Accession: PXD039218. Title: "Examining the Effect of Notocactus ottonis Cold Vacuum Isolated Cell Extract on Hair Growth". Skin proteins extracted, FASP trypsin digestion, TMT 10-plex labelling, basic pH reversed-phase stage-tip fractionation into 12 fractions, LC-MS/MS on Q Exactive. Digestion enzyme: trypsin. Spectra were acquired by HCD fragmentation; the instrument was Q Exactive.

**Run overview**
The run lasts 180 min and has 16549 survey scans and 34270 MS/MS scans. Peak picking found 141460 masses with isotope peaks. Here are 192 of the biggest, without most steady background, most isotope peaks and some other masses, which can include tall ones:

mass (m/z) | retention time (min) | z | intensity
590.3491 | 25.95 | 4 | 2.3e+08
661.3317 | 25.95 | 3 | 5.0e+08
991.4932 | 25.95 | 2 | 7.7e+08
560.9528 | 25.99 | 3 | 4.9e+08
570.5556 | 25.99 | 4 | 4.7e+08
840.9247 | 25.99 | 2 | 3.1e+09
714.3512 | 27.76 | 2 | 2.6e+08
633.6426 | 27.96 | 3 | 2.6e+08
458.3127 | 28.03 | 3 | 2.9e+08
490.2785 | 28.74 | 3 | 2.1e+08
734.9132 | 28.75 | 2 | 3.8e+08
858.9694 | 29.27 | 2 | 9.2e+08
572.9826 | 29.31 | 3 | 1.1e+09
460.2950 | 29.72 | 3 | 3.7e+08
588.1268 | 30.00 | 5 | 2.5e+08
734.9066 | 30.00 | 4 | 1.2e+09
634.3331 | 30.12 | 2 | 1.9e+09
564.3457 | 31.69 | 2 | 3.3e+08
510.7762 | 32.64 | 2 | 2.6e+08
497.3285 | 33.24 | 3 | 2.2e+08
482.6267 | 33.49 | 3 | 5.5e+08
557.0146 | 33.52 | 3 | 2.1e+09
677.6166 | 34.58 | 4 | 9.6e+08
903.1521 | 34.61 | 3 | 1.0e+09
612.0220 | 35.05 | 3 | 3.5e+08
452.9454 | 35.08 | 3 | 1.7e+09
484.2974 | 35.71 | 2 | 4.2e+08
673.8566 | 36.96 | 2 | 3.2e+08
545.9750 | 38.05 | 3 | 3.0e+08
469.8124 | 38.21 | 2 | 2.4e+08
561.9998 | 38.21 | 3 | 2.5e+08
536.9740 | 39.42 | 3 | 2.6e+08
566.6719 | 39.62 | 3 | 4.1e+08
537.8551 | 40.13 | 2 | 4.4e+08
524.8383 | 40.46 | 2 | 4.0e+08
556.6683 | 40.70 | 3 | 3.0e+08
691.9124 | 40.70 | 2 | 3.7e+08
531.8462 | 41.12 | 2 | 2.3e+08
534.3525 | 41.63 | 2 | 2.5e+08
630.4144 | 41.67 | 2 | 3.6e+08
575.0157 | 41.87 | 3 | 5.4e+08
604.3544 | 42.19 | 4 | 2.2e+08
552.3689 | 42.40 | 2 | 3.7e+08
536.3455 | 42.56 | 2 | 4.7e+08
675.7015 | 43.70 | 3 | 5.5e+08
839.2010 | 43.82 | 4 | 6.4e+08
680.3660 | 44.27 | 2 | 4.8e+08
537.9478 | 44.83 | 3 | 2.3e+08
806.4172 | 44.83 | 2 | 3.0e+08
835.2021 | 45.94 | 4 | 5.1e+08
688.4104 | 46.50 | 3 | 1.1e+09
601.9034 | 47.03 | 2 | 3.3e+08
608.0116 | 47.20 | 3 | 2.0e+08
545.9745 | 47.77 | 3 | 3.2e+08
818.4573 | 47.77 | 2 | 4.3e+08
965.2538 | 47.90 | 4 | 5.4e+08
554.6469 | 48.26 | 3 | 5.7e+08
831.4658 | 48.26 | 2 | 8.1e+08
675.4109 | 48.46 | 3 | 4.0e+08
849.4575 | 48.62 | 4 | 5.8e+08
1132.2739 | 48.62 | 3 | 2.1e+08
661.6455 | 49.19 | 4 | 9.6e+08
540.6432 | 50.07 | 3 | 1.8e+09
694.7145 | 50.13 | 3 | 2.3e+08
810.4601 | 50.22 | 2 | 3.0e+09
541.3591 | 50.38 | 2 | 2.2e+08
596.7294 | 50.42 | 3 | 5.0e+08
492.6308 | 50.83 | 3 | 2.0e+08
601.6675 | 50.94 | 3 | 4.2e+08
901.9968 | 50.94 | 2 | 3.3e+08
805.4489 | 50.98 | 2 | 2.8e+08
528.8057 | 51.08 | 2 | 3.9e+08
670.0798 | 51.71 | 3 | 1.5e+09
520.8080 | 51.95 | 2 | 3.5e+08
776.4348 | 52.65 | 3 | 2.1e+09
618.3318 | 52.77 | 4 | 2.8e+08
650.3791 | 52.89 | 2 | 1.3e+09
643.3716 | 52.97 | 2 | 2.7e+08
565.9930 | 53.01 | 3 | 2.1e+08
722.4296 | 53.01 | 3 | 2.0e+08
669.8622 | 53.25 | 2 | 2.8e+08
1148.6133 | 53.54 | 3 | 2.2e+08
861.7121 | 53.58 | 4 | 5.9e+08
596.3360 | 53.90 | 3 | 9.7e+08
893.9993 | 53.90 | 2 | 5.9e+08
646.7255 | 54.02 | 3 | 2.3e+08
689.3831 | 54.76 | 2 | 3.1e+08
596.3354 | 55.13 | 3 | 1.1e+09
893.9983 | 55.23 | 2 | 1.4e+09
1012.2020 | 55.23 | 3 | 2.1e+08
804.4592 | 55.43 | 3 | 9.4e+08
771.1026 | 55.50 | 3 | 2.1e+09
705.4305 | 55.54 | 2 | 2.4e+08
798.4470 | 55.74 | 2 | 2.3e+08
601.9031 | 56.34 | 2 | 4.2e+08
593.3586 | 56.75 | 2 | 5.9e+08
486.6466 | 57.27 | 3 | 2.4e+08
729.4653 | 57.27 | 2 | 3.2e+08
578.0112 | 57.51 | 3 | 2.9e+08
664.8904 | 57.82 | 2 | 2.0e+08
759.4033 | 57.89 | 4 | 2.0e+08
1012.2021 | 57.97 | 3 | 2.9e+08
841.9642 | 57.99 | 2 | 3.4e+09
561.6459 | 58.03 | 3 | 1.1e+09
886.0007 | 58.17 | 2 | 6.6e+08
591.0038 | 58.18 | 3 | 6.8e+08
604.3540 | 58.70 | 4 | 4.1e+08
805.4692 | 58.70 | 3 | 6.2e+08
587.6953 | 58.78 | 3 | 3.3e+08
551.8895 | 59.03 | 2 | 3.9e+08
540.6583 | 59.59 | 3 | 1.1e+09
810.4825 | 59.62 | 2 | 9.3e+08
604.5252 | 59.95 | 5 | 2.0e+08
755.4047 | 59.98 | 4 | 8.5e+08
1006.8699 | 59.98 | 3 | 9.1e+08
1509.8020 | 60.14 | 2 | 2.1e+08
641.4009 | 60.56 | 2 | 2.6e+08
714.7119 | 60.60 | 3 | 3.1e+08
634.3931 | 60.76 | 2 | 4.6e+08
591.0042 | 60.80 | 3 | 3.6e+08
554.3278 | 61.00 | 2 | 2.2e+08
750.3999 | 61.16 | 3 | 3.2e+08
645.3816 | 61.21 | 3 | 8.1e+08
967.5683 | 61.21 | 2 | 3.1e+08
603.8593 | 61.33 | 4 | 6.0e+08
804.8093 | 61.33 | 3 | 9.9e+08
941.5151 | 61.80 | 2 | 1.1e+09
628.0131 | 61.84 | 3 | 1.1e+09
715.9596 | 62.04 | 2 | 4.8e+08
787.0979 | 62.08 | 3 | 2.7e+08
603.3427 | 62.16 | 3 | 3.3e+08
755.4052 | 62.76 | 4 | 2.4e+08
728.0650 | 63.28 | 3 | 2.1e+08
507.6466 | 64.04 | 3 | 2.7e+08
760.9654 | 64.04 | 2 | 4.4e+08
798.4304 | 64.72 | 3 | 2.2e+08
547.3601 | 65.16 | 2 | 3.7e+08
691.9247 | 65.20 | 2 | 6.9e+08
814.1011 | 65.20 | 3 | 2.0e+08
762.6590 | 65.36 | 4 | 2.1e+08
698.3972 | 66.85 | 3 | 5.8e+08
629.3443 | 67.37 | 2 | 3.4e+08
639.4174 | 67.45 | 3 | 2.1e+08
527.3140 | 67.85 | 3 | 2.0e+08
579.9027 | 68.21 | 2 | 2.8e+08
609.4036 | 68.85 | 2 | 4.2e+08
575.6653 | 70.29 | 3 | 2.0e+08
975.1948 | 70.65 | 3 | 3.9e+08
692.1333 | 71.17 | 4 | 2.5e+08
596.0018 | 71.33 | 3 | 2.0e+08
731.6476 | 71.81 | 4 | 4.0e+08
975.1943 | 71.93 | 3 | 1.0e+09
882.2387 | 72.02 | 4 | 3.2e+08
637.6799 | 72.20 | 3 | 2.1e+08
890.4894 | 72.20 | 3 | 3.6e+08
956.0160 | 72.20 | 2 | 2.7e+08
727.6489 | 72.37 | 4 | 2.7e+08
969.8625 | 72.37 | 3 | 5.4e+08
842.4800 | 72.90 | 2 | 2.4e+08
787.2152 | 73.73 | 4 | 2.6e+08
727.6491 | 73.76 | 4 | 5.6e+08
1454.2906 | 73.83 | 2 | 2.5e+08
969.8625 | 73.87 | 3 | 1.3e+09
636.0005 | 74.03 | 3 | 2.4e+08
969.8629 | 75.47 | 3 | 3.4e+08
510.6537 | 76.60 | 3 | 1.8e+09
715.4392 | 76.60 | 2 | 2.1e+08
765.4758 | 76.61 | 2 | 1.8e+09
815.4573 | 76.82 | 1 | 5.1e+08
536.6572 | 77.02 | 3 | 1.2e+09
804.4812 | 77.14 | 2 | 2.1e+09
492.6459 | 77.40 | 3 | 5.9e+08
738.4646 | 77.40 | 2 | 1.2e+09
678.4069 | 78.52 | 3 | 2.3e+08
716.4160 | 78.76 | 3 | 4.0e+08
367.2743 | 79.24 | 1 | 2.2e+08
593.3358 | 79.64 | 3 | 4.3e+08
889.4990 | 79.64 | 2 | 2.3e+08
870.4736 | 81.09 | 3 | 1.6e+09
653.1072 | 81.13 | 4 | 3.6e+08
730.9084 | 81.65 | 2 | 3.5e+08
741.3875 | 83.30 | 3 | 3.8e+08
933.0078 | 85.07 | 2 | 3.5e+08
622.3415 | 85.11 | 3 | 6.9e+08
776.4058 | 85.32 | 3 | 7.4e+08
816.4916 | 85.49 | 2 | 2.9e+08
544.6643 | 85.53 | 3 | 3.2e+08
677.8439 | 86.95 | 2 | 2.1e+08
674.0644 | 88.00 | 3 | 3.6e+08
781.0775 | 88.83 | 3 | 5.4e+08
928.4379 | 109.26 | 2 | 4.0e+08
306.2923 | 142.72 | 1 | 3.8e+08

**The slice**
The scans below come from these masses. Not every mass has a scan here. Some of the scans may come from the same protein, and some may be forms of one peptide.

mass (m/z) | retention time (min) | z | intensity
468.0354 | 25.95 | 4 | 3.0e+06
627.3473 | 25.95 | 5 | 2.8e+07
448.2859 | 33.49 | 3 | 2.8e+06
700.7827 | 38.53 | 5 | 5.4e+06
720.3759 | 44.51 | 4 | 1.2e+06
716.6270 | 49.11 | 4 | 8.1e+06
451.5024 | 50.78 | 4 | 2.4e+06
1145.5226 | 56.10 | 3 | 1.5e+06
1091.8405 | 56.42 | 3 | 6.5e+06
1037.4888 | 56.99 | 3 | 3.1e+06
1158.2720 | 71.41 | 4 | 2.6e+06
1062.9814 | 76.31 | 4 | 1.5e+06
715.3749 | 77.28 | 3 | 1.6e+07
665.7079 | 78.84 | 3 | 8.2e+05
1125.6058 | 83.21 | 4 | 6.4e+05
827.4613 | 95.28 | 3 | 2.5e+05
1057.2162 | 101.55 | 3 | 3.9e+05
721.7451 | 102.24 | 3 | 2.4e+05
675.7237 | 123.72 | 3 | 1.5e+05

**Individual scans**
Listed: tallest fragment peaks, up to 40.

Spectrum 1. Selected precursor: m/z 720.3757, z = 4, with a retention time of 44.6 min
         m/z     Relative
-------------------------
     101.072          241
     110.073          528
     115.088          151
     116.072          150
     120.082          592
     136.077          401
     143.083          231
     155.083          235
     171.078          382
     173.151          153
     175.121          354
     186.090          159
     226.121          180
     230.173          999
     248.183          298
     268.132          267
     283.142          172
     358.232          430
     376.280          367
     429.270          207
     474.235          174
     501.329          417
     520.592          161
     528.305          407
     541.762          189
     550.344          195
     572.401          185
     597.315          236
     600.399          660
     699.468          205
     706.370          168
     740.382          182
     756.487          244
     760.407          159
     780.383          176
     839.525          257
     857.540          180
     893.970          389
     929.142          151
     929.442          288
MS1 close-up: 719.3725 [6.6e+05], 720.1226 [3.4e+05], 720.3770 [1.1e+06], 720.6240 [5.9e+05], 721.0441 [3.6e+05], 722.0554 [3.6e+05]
Matched peaks:
ion	m/z
imm(H)	110.073
y1	175.121
whole tag	230.173
b3	501.329
a4	572.401
y5-CH4SO	597.315
b4	600.399
b5	699.468
b6	756.487
b7-H2O	839.525
b7	857.540
Shortlist:
#1 (tmt)-LGTVVGTVC(cam)ATDK(tmt)DEPDTM(ox)HTR as its M+1 isotope	80%
#2 (tmt)-LGTVVGTVC(cam)ATDK(tmt)DEP(ox)DTMHTR as its M+1 isotope	10%
The peaks do not settle the modification site.
Protein: Desmocollin-3 (Dsc3, P55850, Mus musculus)

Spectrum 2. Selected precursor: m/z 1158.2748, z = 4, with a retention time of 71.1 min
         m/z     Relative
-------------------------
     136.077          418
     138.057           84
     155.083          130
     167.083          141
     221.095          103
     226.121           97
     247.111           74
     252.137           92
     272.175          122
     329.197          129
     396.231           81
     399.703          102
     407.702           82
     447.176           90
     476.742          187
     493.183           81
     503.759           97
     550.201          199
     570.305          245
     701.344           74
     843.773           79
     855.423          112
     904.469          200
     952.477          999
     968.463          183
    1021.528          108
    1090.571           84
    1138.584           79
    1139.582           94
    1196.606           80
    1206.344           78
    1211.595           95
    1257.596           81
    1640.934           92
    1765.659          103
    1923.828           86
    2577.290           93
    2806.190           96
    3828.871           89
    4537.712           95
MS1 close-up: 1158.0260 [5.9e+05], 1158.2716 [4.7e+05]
Matched peaks: none made
Shortlist: none found

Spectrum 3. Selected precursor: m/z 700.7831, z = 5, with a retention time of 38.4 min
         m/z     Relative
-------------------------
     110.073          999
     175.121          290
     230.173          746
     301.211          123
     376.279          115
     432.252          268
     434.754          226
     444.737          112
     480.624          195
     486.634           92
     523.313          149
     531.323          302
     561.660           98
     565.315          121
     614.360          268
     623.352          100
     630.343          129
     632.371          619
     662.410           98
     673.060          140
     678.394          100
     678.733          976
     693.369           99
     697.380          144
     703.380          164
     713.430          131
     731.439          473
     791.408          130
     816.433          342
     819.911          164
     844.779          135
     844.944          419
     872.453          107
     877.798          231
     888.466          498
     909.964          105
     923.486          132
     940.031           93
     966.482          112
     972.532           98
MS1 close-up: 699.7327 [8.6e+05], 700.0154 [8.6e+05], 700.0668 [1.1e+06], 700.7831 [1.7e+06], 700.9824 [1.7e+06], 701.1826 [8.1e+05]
Matched peaks:
ion	m/z
imm(H)	110.073
y1	175.121
whole tag	230.173
b1	301.211
b2	432.252
b6++	434.754
y7++	444.737
b9+++	480.624
b10+++	523.313
b3	531.323
y4	565.315
b4-H2O	614.360
b13+++	623.352
b4	632.371
y9++	703.380
b5-H2O	713.430
b5	731.439
y6	791.408
y11++	816.433
y17+++	844.779
y12++	844.944
y18+++	877.798
y7	888.466
y19+++	923.486
y14++	966.482
Shortlist:
#1 (tmt)-AMVTVHVK(tmt)DQNEGPEC(cam)K(tmt)PPEQYVR as its M+1 isotope	98%
Protein: Desmocollin-3 (Dsc3, P55850, Mus musculus)

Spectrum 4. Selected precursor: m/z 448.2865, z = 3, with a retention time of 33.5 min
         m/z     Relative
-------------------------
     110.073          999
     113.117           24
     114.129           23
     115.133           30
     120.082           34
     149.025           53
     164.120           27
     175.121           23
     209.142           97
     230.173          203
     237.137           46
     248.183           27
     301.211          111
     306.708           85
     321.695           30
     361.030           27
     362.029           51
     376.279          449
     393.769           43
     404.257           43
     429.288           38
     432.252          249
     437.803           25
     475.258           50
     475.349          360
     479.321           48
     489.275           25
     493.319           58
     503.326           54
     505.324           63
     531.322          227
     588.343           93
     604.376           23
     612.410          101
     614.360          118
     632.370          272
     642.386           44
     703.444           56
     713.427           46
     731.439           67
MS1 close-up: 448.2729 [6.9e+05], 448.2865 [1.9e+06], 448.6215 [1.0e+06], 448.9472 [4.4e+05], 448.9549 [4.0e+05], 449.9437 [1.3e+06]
Matched peaks:
ion	m/z
imm(H)	110.073
int. VH-CO	209.142
whole tag	230.173
int. VH	237.137
b1	301.211
y3++	306.708
y1	376.279
a2	404.257
b2	432.252
y2	475.349
a3	503.326
b3	531.322
a4	604.376
y3	612.410
b4-H2O	614.360
b4	632.370
a5	703.444
b5-H2O	713.427
b5	731.439
Shortlist:
#1 (tmt)-AMVTVHVK(tmt)	99%
Protein: Desmocollin-3 (Dsc3, P55850, Mus musculus)

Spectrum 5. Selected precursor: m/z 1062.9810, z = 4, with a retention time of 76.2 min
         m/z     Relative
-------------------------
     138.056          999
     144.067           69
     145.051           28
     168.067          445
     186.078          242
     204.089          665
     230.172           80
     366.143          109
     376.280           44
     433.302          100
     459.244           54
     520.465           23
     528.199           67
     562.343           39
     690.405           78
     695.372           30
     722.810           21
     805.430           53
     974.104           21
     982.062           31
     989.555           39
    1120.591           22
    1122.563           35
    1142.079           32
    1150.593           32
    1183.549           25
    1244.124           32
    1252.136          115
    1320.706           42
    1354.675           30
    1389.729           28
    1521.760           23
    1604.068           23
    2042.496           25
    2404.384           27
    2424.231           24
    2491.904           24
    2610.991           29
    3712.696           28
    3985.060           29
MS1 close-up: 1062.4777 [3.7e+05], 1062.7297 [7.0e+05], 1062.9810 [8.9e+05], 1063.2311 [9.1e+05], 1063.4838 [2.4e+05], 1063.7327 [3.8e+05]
Matched peaks:
ion	m/z
ox HexNAc fragment	138.056
ox HexNAc fragment	144.067
ox HexNAc-2H2O	168.067
ox HexNAc-H2O	186.078
ox HexNAc	204.089
whole tag	230.172
ox HexHexNAc	366.143
y1	376.280
y2	433.302
b2	459.244
ox Hex2HexNAc	528.199
y3	562.343
y4	690.405
y5	805.430
y7	989.555
y8	1120.591
Y0++	1150.593
Y1++	1252.136
y10	1320.706
Shortlist:
#1 (tmt)-NDMYNITVMAIDQEGK(tmt), glycosylated (about 1947 Da of glycan, composition uncertain), taking the precursor as the M+2 isotope peak	90%
Protein: Desmocollin-3 (Dsc3, P55850, Mus musculus)

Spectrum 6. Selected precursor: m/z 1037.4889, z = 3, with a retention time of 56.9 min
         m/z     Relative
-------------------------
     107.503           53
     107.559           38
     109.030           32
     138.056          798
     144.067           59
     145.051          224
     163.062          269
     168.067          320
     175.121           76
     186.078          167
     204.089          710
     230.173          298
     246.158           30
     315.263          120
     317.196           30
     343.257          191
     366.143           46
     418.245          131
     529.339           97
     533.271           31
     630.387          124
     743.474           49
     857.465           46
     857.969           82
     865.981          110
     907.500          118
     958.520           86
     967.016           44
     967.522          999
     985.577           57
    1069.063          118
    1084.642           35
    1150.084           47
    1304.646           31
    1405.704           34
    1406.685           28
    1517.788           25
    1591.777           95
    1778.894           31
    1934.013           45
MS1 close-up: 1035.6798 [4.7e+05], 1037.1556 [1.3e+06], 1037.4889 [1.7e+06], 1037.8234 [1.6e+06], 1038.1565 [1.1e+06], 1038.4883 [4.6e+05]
Matched peaks:
ion	m/z
ox HexNAc fragment	138.056
ox HexNAc fragment	144.067
ox HexNAc-2H2O	168.067
y1	175.121
ox HexNAc-H2O	186.078
ox HexNAc	204.089
whole tag	230.173
y2	246.158
a1	315.263
y3	317.196
b1	343.257
ox HexHexNAc	366.143
y4	418.245
b2	529.339
y5	533.271
b3	630.387
b4	743.474
Y0++	865.981
Y1++	967.522
b6	985.577
Y2++	1069.063
b7	1084.642
Y3++	1150.084
Shortlist:
#1 (tmt)-IWTLNQVNDTAAR carrying about 1379 Da of N-glycan of unsettled composition, taking the precursor as the M+1 isotope peak	90%
Protein: Desmocollin-3 (Dsc3, P55850, Mus musculus)

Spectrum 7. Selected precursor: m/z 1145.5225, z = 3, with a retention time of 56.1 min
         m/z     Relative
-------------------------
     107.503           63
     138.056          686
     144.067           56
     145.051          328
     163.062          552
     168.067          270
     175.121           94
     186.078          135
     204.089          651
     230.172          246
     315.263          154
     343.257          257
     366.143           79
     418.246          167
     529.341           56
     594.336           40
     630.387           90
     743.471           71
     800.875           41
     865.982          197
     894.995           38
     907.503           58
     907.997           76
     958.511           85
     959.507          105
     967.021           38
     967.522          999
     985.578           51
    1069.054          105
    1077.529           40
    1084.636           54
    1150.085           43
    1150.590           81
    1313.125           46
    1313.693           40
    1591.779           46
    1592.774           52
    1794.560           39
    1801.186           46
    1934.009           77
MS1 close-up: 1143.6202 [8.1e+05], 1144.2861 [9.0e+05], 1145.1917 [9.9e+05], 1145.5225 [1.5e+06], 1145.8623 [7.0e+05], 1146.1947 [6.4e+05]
Matched peaks:
ion	m/z
ox HexNAc fragment	138.056
ox HexNAc fragment	144.067
ox HexNAc-2H2O	168.067
y1	175.121
ox HexNAc-H2O	186.078
ox HexNAc	204.089
whole tag	230.172
a1	315.263
b1	343.257
ox HexHexNAc	366.143
y4	418.246
b2	529.341
b3	630.387
b4	743.471
Y0++	865.982
Y1++	967.522
b6	985.578
Y2++	1069.054
b7	1084.636
Y3++	1150.085
Y3++ 13C	1150.590
Y1	1934.009
Shortlist:
#1 (tmt)-IWTLNQVNDTAAR plus an N-glycan near 1703 Da; its composition is open, taking the precursor as the M+1 isotope peak	90%
Protein: Desmocollin-3 (Dsc3, P55850, Mus musculus)

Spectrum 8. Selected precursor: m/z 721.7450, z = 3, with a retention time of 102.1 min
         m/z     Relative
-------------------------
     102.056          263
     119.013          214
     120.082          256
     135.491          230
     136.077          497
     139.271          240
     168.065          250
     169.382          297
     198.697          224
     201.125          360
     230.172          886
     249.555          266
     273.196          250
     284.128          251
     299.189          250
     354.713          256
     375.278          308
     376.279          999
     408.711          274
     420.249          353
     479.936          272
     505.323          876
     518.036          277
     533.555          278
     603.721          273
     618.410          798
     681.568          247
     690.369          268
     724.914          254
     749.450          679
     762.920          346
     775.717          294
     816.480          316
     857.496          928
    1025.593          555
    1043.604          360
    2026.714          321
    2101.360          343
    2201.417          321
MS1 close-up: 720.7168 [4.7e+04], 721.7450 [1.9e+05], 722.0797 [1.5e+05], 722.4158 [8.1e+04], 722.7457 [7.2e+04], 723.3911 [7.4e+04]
Matched peaks:
ion	m/z
imm(E)	102.056
whole tag	230.172
y1	376.279
y2	505.323
y3	618.410
y4	749.450
b6	857.496
b8-H2O	1025.593
b8	1043.604
Shortlist:
#1 (tmt)-VLQTADVSIEEMIEK(tmt)	90%
Protein: Nesprin-2 (Syne2, Q6ZWQ0, Mus musculus)

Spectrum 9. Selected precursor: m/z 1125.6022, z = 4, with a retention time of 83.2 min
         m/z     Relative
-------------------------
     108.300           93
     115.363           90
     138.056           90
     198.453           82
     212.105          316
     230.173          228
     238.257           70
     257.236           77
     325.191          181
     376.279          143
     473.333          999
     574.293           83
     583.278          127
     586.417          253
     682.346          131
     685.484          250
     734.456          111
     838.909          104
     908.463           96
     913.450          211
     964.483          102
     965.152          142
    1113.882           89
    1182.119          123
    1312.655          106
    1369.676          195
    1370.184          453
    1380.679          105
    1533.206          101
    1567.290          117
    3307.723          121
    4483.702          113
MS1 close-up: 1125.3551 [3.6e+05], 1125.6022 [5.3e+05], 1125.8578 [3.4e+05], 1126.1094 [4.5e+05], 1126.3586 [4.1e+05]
Matched peaks:
ion	m/z
whole tag	230.173
y1	376.279
y2	473.333
y3	586.417
y4	685.484
b10++	838.909
b17+++	913.450
b14++	1182.119
b17++	1369.676
b17++ 13C	1370.184
y25-NH3	3307.723
Shortlist:
#1 (tmt)-SQK(tmt)EEDEQEDLTK(tmt)DMEDPTPVPN(deam)IEEVVLPK(tmt)	35%
#2 (tmt)-SQK(tmt)EEDEQEDLTK(tmt)DMEDPTPVPNIEEVVLPK(tmt) as its M+1 isotope	5%
#3 anything else	60%
Protein: SWI/SNF complex subunit SMARCC1 (Smarcc1, P97496, Mus musculus), if the peptide is right

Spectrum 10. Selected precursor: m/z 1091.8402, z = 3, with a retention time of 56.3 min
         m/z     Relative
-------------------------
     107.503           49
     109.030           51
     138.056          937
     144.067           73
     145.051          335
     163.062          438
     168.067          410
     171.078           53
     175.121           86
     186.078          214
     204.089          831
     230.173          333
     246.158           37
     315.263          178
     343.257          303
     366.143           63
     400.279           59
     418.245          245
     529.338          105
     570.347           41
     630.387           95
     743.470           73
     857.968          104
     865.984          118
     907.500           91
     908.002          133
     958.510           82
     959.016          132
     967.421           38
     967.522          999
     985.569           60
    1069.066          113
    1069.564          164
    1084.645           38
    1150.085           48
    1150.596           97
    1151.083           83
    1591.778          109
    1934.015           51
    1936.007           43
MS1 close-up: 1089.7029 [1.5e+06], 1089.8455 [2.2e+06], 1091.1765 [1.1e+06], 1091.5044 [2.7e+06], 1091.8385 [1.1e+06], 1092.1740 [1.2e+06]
Matched peaks:
ion	m/z
ox HexNAc fragment	138.056
ox HexNAc fragment	144.067
ox HexNAc-2H2O	168.067
y1	175.121
ox HexNAc-H2O	186.078
ox HexNAc	204.089
whole tag	230.173
y2	246.158
a1	315.263
b1	343.257
ox HexHexNAc	366.143
y4	418.245
b2	529.338
b3	630.387
b4	743.470
Y0++	865.984
Y1++	967.522
b6	985.569
Y2++	1069.066
Y2++ 13C	1069.564
b7	1084.645
Y3++	1150.085
Y3++ 13C	1150.596
Shortlist:
#1 (tmt)-IWTLNQVN(HexNAc6Hex2)DTAAR	90%
Protein: Desmocollin-3 (Dsc3, P55850, Mus musculus)

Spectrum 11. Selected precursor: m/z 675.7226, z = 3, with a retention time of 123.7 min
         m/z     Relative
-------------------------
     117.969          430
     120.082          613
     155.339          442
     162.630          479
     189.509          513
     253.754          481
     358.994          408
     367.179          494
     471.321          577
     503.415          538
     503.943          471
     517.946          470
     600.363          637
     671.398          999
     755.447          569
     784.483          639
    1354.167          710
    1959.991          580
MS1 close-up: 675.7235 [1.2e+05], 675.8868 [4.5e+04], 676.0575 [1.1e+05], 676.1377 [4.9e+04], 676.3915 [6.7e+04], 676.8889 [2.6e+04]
Matched peaks:
ion	m/z
b2	471.321
b3	600.363
b4	671.398
y6	755.447
b5	784.483
Shortlist:
#1 (tmt)-LQEALQNMLLELQPR	90%
Protein: Nesprin-2 (Syne2, Q6ZWQ0, Mus musculus)

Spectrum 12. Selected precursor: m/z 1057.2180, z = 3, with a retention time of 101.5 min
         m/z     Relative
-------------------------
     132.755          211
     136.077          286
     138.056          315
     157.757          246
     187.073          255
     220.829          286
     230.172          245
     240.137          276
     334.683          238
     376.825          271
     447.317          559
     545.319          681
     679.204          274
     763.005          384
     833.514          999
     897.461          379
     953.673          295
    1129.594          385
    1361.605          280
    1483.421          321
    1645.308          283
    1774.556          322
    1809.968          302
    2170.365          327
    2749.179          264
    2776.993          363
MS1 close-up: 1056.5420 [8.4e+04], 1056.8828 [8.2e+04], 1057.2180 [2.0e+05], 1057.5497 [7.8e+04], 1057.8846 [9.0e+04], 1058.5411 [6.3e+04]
Matched peaks:
ion	m/z
whole tag	230.172
y2	447.317
b3	545.319
y6	833.514
b7-H2O	897.461
b9	1129.594
Shortlist:
#1 (tmt)-SLDPDASLTSFDEVDSGEQLPAAFAK(tmt) as its M+1 isotope	60%
#2 anything else	40%
Protein: Nesprin-2 (Syne2, Q6ZWQ0, Mus musculus), if the peptide is right

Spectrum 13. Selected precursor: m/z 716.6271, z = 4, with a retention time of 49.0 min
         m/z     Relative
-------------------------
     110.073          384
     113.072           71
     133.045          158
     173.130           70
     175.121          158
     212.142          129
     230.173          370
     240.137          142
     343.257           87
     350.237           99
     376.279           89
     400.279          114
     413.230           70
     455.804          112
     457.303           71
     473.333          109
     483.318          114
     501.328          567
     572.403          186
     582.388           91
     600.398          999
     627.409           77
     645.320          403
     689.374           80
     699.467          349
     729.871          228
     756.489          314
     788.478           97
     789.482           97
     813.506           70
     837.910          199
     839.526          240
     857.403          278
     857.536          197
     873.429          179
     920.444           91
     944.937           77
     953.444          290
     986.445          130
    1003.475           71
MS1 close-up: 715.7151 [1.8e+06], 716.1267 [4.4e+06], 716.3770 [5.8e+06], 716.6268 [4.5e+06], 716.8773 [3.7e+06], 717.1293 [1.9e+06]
Matched peaks:
ion	m/z
imm(H)	110.073
imm(C(cam))	133.045
y1	175.121
whole tag	230.173
b1	343.257
b2	400.279
y3	413.230
a3	473.333
b3-H2O	483.318
b3	501.328
a4	572.403
b4-H2O	582.388
b4	600.398
y5	645.320
int. TDK(tmt)D	689.374
b5	699.467
y10++	729.871
b6	756.489
y12++	837.910
b7-H2O	839.526
y7	857.403
b7	857.536
y13++	873.429
y14-NH3++	944.937
y14++	953.444
y8	986.445
Shortlist:
#1 (tmt)-LGTVVGTVC(cam)ATDK(tmt)DEPDTMHTR as its M+2 isotope	99%
Protein: Desmocollin-3 (Dsc3, P55850, Mus musculus)

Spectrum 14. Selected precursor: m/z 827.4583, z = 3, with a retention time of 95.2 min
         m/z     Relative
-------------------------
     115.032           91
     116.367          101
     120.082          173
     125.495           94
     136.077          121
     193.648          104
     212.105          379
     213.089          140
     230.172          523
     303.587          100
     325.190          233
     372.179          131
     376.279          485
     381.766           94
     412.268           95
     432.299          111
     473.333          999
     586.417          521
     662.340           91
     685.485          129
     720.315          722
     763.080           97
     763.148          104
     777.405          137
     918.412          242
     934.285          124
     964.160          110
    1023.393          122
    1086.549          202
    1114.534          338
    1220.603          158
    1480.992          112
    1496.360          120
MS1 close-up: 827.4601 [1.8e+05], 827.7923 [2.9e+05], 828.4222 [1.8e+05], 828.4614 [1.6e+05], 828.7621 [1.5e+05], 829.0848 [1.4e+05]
Matched peaks:
ion	m/z
int. PN	212.105
int. DP	213.089
whole tag	230.172
int. PNI	325.190
int. IEE	372.179
y1	376.279
y2	473.333
y3	586.417
y4	685.485
b4	720.315
b6	918.412
a8	1086.549
b8	1114.534
Shortlist:
#1 (tmt)-DMEDPTPVPNIEEVVLPK(tmt)	90%
Protein: SWI/SNF complex subunit SMARCC1 (Smarcc1, P97496, Mus musculus)

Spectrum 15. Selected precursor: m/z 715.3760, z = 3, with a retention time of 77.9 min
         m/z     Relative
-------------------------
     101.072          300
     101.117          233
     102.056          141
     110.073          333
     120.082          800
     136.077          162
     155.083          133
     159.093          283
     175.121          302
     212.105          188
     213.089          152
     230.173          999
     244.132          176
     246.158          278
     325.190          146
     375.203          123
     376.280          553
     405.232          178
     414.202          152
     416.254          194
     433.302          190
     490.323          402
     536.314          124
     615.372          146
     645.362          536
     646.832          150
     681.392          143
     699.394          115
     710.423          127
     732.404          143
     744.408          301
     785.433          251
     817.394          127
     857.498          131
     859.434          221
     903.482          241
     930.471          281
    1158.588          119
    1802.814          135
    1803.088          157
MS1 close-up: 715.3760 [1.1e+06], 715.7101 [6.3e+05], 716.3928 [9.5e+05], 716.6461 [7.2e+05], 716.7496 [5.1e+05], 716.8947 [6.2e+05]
Matched peaks:
ion	m/z
imm(Q)	101.072
imm(E)	102.056
imm(W)	159.093
y1	175.121
whole tag	230.173
y2	246.158
y3	375.203
b1	416.254
b3	645.362
y6	744.408
y7	859.434
y8	930.471
y10	1158.588
Shortlist:
#1 (tmt)-WTQVNQDLADQLQEAR	99%
Protein: Nesprin-2 (Syne2, Q6ZWQ0, Mus musculus)

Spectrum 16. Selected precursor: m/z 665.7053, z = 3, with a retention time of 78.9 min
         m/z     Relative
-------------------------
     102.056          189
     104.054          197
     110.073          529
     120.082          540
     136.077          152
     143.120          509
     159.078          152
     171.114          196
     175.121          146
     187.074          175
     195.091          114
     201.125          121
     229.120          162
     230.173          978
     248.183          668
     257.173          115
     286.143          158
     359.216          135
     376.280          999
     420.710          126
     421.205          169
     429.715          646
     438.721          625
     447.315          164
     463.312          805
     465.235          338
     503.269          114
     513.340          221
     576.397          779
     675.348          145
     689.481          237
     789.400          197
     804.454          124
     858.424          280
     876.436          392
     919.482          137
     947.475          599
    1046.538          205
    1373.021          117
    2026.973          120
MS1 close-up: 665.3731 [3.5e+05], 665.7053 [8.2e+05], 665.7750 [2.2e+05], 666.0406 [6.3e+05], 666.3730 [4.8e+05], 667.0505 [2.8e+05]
Matched peaks:
ion	m/z
imm(E)	102.056
imm(M)	104.054
whole tag	230.173
b1	359.216
y1	376.280
y2	463.312
y3	576.397
b4	675.348
y4	689.481
b5	789.400
b6-H2O	858.424
b6	876.436
a7	919.482
b7	947.475
b8	1046.538
Shortlist:
#1 (tmt)-ETNTNSAVEMILSK(tmt)	99%
Protein: Nesprin-2 (Syne2, Q6ZWQ0, Mus musculus)

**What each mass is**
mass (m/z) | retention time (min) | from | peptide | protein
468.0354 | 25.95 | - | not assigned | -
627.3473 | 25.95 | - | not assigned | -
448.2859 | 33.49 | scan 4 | (tmt)-AMVTVHVK(tmt) | Dsc3
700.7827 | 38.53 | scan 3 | (tmt)-AMVTVHVK(tmt)DQNEGPEC(cam)K(tmt)PPEQYVR as its M+1 isotope | Dsc3
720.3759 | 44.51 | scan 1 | (tmt)-LGTVVGTVC(cam)ATDK(tmt)DEPDTM(ox)HTR as its M+1 isotope (site uncertain) | Dsc3
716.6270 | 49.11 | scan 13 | (tmt)-LGTVVGTVC(cam)ATDK(tmt)DEPDTMHTR as its M+2 isotope | Dsc3
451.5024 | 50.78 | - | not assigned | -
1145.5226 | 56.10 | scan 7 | (tmt)-IWTLNQVNDTAAR carrying about 1703 Da of N-glycan of unsettled composition, taking the precursor as the M+1 isotope peak | Dsc3
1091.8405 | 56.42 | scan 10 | (tmt)-IWTLNQVN(HexNAc6Hex2)DTAAR | Dsc3
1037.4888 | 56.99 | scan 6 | (tmt)-IWTLNQVNDTAAR plus an N-glycan near 1379 Da; its composition is open, taking the precursor as the M+1 isotope peak | Dsc3
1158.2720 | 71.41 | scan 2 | not assigned | -
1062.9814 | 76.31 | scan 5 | (tmt)-NDMYNITVMAIDQEGK(tmt), glycosylated (about 1947 Da of glycan, composition uncertain), taking the precursor as the M+2 isotope peak | Dsc3
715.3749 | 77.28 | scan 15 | (tmt)-WTQVNQDLADQLQEAR | Syne2
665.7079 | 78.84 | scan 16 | (tmt)-ETNTNSAVEMILSK(tmt) | Syne2
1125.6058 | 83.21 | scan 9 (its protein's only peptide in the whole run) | (tmt)-SQK(tmt)EEDEQEDLTK(tmt)DMEDPTPVPN(deam)IEEVVLPK(tmt) (only a guess) | Smarcc1, if the peptide is right (rests on one peptide)
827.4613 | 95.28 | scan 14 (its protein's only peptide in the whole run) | (tmt)-DMEDPTPVPNIEEVVLPK(tmt) | Smarcc1 (rests on one peptide)
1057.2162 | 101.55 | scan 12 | (tmt)-SLDPDASLTSFDEVDSGEQLPAAFAK(tmt) as its M+1 isotope (uncertain) | Syne2, if the peptide is right
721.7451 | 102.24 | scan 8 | (tmt)-VLQTADVSIEEMIEK(tmt) | Syne2
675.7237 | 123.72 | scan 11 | (tmt)-LQEALQNMLLELQPR | Syne2

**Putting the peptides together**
- Scans 1, 3, 4, 5, 6, 7, 10 and 13: 5 peptides of Desmocollin-3 (Dsc3, P55850, Mus musculus). These scans cover residues 258-279, 457-480, 543-558 and 623-635 of its 896 residues.
- Scans 8, 11, 15 and 16: 4 peptides of Nesprin-2 (Syne2, Q6ZWQ0, Mus musculus). These scans cover residues 2394-2407, 3124-3138, 5352-5367 and 5927-5941 of its 6874 residues. Scan 12 may belong here too.